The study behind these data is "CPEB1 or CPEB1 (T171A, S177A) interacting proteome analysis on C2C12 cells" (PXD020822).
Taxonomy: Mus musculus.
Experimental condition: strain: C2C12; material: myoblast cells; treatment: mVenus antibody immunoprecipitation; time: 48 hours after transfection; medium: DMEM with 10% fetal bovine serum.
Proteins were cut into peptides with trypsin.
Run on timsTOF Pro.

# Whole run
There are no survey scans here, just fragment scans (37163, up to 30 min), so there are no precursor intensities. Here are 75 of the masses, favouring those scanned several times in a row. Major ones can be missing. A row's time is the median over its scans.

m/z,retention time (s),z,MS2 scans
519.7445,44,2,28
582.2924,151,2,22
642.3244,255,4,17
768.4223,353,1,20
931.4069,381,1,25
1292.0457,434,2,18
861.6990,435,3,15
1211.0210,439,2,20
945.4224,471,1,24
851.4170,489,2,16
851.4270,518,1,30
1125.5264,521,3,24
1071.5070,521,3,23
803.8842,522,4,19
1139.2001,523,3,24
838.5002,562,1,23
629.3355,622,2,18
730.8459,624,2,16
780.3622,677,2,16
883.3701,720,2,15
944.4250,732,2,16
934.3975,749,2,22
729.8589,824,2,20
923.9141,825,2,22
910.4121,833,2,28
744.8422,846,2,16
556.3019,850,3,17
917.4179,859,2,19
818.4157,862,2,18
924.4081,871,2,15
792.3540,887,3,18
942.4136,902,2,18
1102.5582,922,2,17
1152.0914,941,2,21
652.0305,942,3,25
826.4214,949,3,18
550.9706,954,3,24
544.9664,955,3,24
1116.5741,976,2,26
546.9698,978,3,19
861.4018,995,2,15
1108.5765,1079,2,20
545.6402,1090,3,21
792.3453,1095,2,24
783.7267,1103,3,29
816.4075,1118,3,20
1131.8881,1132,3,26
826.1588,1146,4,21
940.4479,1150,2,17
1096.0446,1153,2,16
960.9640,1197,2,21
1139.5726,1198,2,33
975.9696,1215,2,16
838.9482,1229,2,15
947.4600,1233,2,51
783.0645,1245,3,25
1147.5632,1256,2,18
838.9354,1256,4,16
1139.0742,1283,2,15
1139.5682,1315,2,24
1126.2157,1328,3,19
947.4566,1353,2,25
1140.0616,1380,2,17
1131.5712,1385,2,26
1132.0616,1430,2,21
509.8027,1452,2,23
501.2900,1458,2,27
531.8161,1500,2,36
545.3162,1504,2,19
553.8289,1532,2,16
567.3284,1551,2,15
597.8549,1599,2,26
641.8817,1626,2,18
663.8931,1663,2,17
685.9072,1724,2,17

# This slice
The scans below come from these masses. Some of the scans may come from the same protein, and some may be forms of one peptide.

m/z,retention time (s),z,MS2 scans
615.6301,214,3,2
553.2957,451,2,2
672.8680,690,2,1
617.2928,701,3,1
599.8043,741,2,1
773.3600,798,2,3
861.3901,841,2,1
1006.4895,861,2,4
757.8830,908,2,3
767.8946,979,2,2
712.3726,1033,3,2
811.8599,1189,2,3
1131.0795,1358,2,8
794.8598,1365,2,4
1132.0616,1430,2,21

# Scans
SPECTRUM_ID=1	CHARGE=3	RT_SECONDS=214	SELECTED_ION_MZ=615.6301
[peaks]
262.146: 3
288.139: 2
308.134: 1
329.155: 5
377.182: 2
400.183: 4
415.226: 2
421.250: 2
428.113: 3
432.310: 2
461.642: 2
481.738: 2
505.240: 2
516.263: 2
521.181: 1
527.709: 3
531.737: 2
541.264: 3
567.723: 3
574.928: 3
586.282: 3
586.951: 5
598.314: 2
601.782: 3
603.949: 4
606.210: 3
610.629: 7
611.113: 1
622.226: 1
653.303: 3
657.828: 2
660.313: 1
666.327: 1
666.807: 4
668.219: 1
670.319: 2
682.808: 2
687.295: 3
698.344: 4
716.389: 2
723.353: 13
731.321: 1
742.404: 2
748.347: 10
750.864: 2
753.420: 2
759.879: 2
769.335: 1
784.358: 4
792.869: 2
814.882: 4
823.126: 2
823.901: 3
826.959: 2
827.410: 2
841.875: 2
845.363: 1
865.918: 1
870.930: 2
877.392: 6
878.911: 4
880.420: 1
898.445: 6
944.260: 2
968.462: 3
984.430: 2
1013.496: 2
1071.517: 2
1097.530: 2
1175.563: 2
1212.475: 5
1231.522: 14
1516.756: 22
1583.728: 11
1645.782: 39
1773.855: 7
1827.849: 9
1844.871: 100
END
Sequence: AQEANRLNAENEKDSR (0.99)
Peak annotations: [(262.146, "y2"), (377.182, "y3"), (748.347, "y6"), (877.392, "y7"), (531.737, "y9 2+"), (1175.563, "y10"), (666.327, "y11 2+"), (723.353, "y12 2+"), (1516.756, "y13"), (1645.782, "y14"), (1773.855, "y15"), (400.183, "b4"), (670.319, "b6"), (1097.530, "b10"), (1583.728, "b14"), (731.321, "y6-NH3"), (657.828, "y11-NH3 2+"), (814.882, "y14-NH3 2+"), (878.911, "y15-NH3 2+"), (653.303, "b6-NH3"), (880.420, "b8-NH3"), (1844.871, "parent")]

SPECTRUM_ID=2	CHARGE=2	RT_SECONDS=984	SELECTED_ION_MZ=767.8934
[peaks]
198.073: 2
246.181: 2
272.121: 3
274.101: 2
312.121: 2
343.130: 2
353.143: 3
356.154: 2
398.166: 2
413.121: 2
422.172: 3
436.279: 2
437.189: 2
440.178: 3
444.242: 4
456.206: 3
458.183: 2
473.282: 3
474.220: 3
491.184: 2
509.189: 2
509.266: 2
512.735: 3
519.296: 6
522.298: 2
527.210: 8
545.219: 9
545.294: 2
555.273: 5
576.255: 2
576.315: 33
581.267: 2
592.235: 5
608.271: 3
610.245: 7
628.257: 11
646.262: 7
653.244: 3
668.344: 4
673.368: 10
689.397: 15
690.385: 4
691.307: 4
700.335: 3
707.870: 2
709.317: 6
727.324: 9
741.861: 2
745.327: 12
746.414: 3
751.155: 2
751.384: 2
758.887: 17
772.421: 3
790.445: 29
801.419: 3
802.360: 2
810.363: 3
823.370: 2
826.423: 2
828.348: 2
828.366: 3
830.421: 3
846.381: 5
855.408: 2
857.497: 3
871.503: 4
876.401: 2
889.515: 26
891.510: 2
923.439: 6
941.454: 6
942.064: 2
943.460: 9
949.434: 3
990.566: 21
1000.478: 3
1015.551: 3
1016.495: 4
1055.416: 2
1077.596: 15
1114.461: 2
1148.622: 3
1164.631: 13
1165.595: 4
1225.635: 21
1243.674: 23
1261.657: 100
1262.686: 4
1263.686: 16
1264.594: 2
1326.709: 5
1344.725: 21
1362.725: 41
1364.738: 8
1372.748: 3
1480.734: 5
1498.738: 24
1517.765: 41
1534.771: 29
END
Sequence: EERAC(cam)ISLGSRTR (0.90)
Peak annotations: [(519.296, "y4"), (576.315, "y5"), (689.397, "y6"), (889.515, "y8"), (646.262, "b5"), (846.381, "b7"), (1016.495, "b9"), (871.503, "y8-H2O"), (398.166, "b3-NH3"), (628.257, "b5-H2O"), (828.366, "b7-H2O"), (941.454, "b8-H2O"), (758.887, "parent-H2O 2+"), (1534.771, "parent")]

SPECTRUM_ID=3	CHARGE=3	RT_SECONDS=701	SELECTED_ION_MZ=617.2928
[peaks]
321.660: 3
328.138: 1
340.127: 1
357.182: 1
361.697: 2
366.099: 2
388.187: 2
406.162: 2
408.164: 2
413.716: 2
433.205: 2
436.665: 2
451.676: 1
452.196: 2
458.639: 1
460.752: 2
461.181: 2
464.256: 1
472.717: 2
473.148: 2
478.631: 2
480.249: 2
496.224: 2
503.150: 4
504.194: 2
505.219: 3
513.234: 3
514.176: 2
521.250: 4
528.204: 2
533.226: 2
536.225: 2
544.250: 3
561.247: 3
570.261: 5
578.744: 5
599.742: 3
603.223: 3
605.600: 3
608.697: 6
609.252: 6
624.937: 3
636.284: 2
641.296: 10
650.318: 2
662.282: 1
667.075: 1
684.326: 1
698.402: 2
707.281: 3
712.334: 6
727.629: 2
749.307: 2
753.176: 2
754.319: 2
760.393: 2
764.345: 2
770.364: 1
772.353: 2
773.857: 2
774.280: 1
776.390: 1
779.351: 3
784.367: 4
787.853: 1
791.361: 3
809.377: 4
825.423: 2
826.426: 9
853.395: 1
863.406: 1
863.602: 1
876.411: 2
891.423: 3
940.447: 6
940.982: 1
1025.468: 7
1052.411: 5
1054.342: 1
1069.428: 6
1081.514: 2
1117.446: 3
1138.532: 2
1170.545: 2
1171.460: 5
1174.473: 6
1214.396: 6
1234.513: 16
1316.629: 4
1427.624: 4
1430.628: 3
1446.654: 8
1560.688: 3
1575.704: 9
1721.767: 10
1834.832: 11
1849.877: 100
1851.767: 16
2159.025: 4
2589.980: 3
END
Sequence: KFEEFQTDLAAHEER (0.99)
Peak annotations: [(433.205, "y3"), (570.261, "y4"), (641.296, "y5"), (712.334, "y6"), (825.423, "y7"), (940.447, "y8"), (521.250, "y9 2+"), (1316.629, "y11"), (787.853, "y13 2+"), (1721.767, "y14"), (809.377, "b6"), (1025.468, "b8"), (513.234, "b8 2+"), (1138.532, "b9"), (773.857, "b13 2+"), (779.351, "y13-NH3 2+"), (388.187, "b3-NH3"), (791.361, "b6-H2O")]

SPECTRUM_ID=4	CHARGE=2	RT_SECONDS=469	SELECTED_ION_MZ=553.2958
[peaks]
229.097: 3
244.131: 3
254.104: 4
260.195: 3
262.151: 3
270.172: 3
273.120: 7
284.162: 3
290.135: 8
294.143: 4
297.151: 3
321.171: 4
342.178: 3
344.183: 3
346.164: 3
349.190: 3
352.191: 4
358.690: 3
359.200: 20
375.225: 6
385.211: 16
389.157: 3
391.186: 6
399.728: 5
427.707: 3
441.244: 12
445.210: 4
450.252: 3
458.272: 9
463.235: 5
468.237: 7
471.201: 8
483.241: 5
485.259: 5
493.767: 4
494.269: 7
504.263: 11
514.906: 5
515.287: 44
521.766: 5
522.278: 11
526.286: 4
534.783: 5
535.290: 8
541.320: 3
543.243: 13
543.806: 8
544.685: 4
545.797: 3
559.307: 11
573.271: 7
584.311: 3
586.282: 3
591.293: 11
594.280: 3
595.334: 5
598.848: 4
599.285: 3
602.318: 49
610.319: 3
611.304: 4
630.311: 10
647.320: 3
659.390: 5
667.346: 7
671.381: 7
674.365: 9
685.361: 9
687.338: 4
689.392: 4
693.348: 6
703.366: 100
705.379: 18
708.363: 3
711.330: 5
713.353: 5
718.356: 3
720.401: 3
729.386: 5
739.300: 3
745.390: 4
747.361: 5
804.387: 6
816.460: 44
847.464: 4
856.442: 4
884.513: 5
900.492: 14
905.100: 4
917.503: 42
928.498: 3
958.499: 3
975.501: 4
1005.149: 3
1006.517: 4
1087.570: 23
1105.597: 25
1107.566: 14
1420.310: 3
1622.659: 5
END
Sequence: TSTLTSGVPSR (0.75)
Peak annotations: [(262.151, "y2"), (359.200, "y3"), (458.272, "y4"), (515.287, "y5"), (602.318, "y6"), (703.366, "y7"), (352.191, "y7 2+"), (816.460, "y8"), (917.503, "y9"), (290.135, "b3"), (504.263, "b5"), (591.293, "b6"), (342.178, "y3-NH3"), (441.244, "y4-NH3"), (584.311, "y6-H2O"), (685.361, "y7-H2O"), (399.728, "y8-H2O 2+"), (900.492, "y9-NH3"), (450.252, "y9-H2O 2+"), (493.767, "y10-H2O 2+"), (385.211, "b4-H2O"), (630.311, "b7-H2O"), (729.386, "b8-H2O")]

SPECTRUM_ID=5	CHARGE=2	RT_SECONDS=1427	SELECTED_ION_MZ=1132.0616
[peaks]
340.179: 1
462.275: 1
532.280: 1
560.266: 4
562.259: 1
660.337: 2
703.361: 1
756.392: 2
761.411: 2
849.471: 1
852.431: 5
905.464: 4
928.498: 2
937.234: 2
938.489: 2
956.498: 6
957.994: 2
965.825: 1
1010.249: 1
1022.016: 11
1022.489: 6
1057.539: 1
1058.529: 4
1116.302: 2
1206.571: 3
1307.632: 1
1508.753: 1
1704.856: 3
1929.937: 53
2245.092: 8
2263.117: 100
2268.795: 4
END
Sequence: GYLPEPVTVTWN(deam)SGTLTN(deam)GVR (0.85)
Peak annotations: [(761.411, "y7"), (905.464, "y9"), (1206.571, "y11"), (1307.632, "y12"), (852.431, "y16 2+"), (1929.937, "y18"), (1022.016, "y19 2+"), (560.266, "b5"), (756.392, "b7"), (956.498, "b9"), (1057.539, "b10"), (938.489, "b9-H2O"), (2263.117, "parent")]

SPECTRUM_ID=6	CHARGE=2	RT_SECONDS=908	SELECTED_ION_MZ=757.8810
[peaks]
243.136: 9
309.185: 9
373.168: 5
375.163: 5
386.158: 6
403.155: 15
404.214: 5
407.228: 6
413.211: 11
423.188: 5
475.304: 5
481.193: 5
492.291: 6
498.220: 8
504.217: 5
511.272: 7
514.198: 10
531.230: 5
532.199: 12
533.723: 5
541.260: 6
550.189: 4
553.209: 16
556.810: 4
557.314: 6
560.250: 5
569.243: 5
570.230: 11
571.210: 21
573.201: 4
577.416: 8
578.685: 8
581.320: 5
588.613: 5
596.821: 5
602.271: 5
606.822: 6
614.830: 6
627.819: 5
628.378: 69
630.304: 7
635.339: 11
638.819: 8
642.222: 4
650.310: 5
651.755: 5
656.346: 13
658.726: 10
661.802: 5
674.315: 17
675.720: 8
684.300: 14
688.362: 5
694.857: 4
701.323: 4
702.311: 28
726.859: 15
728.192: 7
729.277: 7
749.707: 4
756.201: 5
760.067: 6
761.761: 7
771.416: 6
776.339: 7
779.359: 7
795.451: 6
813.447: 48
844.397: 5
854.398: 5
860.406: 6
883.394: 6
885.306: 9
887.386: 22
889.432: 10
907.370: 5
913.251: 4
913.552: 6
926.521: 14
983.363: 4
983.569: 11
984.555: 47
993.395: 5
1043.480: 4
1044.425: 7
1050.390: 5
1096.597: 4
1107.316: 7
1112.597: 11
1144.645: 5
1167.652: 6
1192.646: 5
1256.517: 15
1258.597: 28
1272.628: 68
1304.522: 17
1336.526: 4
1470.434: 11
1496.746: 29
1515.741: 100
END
Sequence: no reliable match

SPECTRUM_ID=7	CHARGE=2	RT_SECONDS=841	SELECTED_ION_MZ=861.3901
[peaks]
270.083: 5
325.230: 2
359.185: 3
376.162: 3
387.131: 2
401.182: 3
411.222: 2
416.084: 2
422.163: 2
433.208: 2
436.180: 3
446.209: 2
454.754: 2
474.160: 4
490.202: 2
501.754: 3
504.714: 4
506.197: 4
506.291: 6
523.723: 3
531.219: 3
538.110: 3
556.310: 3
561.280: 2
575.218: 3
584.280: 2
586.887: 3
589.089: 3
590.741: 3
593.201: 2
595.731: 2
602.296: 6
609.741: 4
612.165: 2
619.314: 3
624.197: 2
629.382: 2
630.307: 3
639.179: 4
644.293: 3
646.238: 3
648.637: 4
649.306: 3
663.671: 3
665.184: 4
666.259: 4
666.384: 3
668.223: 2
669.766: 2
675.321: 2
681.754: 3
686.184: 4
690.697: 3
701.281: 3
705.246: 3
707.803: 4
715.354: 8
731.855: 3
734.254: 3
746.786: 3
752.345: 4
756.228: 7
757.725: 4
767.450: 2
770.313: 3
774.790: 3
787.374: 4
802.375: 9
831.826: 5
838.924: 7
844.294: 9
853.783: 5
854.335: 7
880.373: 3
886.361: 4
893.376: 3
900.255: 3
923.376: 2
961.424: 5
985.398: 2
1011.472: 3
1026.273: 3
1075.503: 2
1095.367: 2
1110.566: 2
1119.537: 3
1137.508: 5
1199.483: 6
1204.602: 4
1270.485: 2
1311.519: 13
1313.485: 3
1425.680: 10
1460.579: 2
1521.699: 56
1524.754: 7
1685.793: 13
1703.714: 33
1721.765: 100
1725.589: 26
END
Sequence: unidentified

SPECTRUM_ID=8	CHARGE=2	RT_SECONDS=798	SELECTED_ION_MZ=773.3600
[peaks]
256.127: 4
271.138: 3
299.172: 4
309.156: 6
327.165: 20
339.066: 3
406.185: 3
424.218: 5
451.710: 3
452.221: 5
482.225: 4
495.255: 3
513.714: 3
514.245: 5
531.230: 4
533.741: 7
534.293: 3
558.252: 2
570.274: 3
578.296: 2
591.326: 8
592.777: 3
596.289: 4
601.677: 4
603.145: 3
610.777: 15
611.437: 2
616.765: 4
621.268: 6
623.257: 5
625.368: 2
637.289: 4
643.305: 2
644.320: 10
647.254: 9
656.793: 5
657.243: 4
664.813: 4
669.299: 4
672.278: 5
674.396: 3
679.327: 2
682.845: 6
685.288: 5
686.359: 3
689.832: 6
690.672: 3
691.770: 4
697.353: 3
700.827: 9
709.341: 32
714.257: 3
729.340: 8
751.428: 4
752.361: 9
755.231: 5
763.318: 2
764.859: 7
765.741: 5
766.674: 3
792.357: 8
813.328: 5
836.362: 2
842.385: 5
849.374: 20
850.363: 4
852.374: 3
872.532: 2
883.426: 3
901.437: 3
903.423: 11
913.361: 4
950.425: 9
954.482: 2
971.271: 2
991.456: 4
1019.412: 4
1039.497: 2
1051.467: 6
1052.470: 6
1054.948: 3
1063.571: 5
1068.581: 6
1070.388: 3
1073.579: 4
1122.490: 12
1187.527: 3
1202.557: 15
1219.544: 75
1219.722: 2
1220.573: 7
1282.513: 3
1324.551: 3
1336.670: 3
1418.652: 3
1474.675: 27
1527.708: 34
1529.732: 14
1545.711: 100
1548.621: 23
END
Sequence: AGPTPATTGFYDYGK (0.99)
Peak annotations: [(482.225, "y4"), (792.357, "y6"), (849.374, "y7"), (950.425, "y8"), (1051.467, "y9"), (1122.490, "y10"), (1219.544, "y11"), (709.341, "y13 2+"), (1474.675, "y14"), (327.165, "b4"), (424.218, "b5"), (495.255, "b6"), (697.353, "b8"), (901.437, "b10"), (700.827, "y13-NH3 2+"), (729.340, "y14-NH3 2+"), (309.156, "b4-H2O"), (578.296, "b7-H2O"), (883.426, "b10-H2O"), (299.172, "a4"), (764.859, "parent-NH3 2+"), (1545.711, "parent"), (256.127, "internal GPT"), (1052.470, "y9 isotope")]

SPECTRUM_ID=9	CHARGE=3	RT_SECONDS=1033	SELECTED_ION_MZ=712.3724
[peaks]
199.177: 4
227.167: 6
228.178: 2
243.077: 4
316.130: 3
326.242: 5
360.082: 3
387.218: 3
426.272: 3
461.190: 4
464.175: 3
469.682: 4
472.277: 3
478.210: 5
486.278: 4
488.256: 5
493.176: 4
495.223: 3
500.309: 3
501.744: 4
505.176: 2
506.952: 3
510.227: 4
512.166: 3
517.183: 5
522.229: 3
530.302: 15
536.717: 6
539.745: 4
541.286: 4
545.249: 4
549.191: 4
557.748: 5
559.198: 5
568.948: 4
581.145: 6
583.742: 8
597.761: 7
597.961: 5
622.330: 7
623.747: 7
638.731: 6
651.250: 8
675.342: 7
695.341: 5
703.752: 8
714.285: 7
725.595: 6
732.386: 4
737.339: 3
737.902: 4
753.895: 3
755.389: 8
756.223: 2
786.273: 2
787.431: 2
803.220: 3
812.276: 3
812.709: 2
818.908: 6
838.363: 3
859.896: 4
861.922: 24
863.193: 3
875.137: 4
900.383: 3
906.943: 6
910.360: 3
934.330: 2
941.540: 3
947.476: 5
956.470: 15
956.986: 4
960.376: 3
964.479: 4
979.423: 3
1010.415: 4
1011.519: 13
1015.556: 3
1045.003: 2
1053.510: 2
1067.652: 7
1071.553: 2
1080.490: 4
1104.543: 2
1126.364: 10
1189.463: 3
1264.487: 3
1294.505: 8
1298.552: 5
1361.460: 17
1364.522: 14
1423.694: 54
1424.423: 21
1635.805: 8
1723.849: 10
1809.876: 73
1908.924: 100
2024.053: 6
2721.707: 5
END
Sequence: LLVSSEDYGRDLTGVQNLR (0.99)
Peak annotations: [(530.302, "y4"), (787.431, "y7"), (1015.556, "y9"), (753.895, "y13 2+"), (1635.805, "y14"), (861.922, "y15 2+"), (1809.876, "y16"), (1908.924, "y17"), (1011.519, "y18 2+"), (326.242, "b3"), (500.309, "b5"), (964.479, "b9"), (199.177, "a2")]

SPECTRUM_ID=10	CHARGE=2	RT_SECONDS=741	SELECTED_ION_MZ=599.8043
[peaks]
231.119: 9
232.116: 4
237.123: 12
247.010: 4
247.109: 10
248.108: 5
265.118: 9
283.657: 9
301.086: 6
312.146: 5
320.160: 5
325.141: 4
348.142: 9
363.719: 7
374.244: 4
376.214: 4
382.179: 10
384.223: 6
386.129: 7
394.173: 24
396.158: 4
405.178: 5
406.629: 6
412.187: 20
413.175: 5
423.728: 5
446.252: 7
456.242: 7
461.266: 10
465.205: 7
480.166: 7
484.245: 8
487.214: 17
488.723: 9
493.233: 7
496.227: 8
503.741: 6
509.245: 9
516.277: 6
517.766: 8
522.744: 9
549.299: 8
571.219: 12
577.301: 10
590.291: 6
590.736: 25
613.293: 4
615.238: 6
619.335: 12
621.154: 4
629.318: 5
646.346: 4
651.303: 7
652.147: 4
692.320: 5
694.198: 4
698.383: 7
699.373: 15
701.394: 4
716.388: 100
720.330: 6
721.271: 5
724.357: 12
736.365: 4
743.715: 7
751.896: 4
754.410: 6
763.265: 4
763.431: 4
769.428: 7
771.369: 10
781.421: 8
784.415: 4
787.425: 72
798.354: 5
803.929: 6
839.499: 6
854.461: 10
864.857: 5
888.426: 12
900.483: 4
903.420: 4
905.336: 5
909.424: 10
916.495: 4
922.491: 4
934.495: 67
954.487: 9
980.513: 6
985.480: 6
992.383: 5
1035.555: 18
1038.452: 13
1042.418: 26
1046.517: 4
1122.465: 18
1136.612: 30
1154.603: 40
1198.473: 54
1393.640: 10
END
Sequence: YTFAPSASLNK (0.99)
Peak annotations: [(374.244, "y3"), (461.266, "y4"), (619.335, "y6"), (716.388, "y7"), (787.425, "y8"), (934.495, "y9"), (1035.555, "y10"), (265.118, "b2"), (412.187, "b3"), (698.383, "y7-H2O"), (699.373, "y7-NH3"), (769.428, "y8-H2O"), (916.495, "y9-H2O"), (247.109, "b2-H2O"), (394.173, "b3-H2O"), (465.205, "b4-H2O"), (720.330, "b7-H2O"), (237.123, "a2"), (320.160, "internal TFA"), (456.242, "internal PSASL")]

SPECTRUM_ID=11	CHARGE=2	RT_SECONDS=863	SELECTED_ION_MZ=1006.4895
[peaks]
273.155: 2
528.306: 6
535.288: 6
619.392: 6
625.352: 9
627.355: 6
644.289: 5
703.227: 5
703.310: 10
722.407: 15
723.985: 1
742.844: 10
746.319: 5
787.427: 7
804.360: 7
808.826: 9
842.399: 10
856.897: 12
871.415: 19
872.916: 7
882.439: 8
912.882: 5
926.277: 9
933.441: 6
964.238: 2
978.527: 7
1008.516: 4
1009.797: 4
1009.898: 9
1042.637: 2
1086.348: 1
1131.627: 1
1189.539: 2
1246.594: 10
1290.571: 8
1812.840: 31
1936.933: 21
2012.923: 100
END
Sequence: TVAPSTC(cam)SKPTC(cam)PPPELLG (0.90)
Peak annotations: [(528.306, "y5"), (625.352, "y6"), (722.407, "y7"), (882.439, "y8"), (804.360, "b8"), (1290.571, "b12"), (742.844, "b14 2+"), (1936.933, "b18")]

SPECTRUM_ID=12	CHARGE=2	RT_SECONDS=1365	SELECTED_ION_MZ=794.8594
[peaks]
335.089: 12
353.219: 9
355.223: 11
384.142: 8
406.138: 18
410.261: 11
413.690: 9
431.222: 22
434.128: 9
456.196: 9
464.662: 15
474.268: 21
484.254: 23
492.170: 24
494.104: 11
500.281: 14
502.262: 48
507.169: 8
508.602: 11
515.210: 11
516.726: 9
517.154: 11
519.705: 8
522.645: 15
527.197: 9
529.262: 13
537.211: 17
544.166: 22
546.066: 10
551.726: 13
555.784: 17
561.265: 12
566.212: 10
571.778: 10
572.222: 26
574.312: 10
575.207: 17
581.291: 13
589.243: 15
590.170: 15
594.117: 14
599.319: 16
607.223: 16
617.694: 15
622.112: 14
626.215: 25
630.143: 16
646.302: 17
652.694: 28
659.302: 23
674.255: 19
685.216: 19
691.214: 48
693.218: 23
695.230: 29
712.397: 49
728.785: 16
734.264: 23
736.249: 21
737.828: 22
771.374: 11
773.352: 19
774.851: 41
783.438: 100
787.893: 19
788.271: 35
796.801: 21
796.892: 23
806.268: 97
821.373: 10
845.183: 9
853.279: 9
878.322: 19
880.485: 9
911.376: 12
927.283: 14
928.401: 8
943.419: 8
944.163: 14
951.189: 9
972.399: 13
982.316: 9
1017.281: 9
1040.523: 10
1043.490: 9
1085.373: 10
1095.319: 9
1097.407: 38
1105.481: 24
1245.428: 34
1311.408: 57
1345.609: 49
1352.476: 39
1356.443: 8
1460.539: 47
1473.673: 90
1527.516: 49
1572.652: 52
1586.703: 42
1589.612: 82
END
Sequence: APSVFPLAPC(cam)C(cam)GDTP (0.99)
Peak annotations: [(806.268, "y7"), (502.262, "b5"), (599.319, "b6"), (712.397, "b7"), (783.438, "b8"), (880.485, "b9"), (1040.523, "b10"), (1473.673, "b14"), (691.214, "y6-H2O"), (788.271, "y7-H2O"), (972.399, "y9-H2O"), (484.254, "b5-H2O"), (474.268, "a5"), (590.170, "internal PC(cam)C(cam)GD")]

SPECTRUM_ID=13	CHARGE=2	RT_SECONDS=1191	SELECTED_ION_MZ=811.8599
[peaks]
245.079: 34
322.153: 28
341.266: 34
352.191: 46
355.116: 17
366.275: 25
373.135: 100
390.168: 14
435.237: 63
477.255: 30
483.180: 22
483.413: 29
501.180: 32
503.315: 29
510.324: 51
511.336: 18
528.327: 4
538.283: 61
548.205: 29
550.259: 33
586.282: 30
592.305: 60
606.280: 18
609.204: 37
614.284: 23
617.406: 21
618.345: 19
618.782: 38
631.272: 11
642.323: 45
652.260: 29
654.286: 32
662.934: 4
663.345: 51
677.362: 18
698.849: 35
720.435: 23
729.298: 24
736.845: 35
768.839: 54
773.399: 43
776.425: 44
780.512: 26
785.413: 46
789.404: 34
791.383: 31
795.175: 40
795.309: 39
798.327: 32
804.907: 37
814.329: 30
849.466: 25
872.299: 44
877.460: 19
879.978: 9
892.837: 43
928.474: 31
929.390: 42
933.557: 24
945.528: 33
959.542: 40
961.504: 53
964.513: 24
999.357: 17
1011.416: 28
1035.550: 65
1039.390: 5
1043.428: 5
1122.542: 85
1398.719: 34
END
Sequence: (ac)-SDQQLDC(cam)ALDLM(ox)R (0.99)
Peak annotations: [(322.153, "y2"), (435.237, "y3"), (550.259, "y4"), (663.345, "y5"), (1122.542, "y9"), (245.079, "b2"), (373.135, "b3"), (614.284, "b5"), (729.298, "b6"), (483.180, "b4-H2O"), (872.299, "b7-NH3"), (586.282, "a5")]

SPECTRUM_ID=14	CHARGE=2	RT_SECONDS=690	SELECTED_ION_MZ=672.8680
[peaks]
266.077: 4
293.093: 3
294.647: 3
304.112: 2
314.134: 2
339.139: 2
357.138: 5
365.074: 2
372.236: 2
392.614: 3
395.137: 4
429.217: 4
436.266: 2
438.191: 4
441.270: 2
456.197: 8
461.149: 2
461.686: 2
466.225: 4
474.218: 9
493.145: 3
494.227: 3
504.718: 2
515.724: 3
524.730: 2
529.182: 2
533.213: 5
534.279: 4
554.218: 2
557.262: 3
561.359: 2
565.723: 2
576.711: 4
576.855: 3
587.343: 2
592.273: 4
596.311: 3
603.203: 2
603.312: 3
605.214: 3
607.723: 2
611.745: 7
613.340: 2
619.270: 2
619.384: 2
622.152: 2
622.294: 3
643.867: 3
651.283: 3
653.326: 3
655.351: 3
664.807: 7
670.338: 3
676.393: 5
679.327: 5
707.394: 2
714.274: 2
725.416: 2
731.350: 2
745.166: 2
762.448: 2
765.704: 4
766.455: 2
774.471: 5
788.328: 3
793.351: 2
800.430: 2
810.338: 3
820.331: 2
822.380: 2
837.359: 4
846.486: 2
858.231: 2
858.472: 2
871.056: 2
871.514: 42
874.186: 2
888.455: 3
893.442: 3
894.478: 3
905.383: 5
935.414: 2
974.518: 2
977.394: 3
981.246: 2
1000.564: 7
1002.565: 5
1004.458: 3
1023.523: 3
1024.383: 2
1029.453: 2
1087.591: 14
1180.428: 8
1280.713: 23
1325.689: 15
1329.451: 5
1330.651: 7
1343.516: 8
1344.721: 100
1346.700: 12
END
Sequence: ASVSEPVGGTVTIK (0.80)
Peak annotations: [(561.359, "y5"), (774.471, "y8"), (871.514, "y9"), (436.266, "y9 2+"), (1000.564, "y10"), (1087.591, "y11"), (474.218, "b5"), (670.338, "b7")]

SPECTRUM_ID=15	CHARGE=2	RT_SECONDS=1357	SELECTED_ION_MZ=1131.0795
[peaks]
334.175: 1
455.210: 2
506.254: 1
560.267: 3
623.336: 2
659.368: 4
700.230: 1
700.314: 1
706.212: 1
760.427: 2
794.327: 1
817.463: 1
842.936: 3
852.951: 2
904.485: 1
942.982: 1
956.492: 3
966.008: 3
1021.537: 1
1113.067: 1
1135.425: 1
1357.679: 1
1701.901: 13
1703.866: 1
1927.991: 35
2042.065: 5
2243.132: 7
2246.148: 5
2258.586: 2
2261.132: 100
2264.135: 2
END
Against scan 5, this peptide measures about 1.96 Da lighter. Recurring here: that scan's b5 and b9. Moved by the same mass: scan 5's y18 to 1927.991.
Sequence: GYLPEPVTVTWNSGTLTNGVR (0.90)
Peak annotations: [(760.427, "y7"), (817.463, "y8"), (904.485, "y9"), (1701.901, "y16"), (1927.991, "y18"), (334.175, "b3"), (560.267, "b5"), (956.492, "b9"), (1357.679, "b12"), (842.936, "y16-NH3 2+"), (623.336, "internal PEPVTV")]

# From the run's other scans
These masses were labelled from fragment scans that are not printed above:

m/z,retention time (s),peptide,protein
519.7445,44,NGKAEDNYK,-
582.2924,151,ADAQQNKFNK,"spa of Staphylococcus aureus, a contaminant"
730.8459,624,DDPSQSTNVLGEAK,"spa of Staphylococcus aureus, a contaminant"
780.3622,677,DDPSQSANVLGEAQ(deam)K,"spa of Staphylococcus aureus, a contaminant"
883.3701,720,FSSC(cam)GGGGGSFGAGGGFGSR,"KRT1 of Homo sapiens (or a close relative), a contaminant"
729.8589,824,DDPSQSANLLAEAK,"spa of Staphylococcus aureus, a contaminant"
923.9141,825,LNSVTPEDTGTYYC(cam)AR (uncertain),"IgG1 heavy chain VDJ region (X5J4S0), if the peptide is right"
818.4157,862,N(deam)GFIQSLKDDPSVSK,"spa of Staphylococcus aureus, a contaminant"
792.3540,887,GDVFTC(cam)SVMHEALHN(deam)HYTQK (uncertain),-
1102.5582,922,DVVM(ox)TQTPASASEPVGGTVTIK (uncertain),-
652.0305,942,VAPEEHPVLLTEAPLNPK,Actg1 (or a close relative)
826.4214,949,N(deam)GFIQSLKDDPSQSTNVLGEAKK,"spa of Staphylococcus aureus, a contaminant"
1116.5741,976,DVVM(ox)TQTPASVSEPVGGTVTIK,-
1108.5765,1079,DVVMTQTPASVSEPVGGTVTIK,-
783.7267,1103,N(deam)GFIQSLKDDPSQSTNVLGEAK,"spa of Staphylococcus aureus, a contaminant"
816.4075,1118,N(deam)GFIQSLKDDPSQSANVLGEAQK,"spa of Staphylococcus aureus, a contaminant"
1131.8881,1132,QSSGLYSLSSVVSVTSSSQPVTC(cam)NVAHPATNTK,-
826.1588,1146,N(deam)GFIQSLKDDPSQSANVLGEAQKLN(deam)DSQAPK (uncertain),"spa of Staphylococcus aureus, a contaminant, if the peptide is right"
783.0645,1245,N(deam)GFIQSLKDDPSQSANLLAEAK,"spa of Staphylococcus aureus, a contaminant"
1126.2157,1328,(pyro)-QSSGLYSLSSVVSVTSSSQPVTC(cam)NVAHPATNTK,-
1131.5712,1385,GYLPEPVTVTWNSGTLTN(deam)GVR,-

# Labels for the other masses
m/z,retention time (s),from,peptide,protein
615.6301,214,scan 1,AQEANRLNAENEKDSR,Atg16l1
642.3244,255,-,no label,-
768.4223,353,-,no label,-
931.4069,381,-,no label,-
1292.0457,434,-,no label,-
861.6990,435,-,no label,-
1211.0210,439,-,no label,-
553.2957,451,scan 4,TSTLTSGVPSR (uncertain),-
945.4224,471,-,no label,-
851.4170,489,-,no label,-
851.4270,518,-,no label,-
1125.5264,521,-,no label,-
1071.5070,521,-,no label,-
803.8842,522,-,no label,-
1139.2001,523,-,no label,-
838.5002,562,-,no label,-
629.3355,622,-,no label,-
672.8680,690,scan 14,ASVSEPVGGTVTIK (uncertain),-
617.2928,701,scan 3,KFEEFQTDLAAHEER,Sptan1
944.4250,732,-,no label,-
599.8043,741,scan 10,YTFAPSASLNK,Pdlim7
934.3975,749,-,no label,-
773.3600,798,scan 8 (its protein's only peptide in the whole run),AGPTPATTGFYDYGK,Rbm20 (rests on one peptide)
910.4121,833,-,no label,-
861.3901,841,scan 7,no label,-
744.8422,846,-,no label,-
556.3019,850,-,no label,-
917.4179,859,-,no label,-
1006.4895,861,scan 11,TVAPSTC(cam)SKPTC(cam)PPPELLG,-
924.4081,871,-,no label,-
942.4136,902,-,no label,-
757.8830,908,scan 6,no label,-
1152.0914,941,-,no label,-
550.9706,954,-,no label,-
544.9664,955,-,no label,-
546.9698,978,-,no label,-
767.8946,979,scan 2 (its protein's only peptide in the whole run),EERAC(cam)ISLGSRTR,Hspa4l (rests on one peptide)
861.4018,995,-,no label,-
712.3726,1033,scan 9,LLVSSEDYGRDLTGVQNLR,Sptan1
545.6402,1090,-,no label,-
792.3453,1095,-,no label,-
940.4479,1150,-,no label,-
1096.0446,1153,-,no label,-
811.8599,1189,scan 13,(ac)-SDQQLDC(cam)ALDLM(ox)R,Capzb
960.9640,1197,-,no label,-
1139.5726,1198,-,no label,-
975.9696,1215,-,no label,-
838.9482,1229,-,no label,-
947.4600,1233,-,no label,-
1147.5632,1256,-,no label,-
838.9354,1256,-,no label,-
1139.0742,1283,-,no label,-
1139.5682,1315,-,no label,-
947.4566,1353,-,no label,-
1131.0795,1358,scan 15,GYLPEPVTVTWNSGTLTNGVR,-
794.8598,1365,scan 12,APSVFPLAPC(cam)C(cam)GDTP,-
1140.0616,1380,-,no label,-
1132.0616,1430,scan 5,GYLPEPVTVTWN(deam)SGTLTN(deam)GVR,-
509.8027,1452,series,"likely a PEG-type polymer or detergent, one of a series 44.026 Da apart in neutral mass",-
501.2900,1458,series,"likely a PEG-type polymer or detergent, one of a series 44.026 Da apart in neutral mass",-
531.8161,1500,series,"likely a PEG-type polymer or detergent, one of a series 44.026 Da apart in neutral mass",-
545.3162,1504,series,"likely a PEG-type polymer or detergent, one of a series 44.026 Da apart in neutral mass",-
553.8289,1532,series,"likely a PEG-type polymer or detergent, one of a series 44.026 Da apart in neutral mass",-
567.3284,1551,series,"likely a PEG-type polymer or detergent, one of a series 44.026 Da apart in neutral mass",-
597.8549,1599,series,"likely a PEG-type polymer or detergent, one of a series 44.026 Da apart in neutral mass",-
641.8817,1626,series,"likely a PEG-type polymer or detergent, one of a series 44.026 Da apart in neutral mass",-
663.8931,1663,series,"likely a PEG-type polymer or detergent, one of a series 44.026 Da apart in neutral mass",-
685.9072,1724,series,"likely a PEG-type polymer or detergent, one of a series 44.026 Da apart in neutral mass",-

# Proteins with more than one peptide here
- Scans 3 and 9: 2 peptides of Spectrin alpha chain, non-erythrocytic 1 (Sptan1, P16546). These scans cover residues 190-204 and 1785-1803 of its 2472 residues.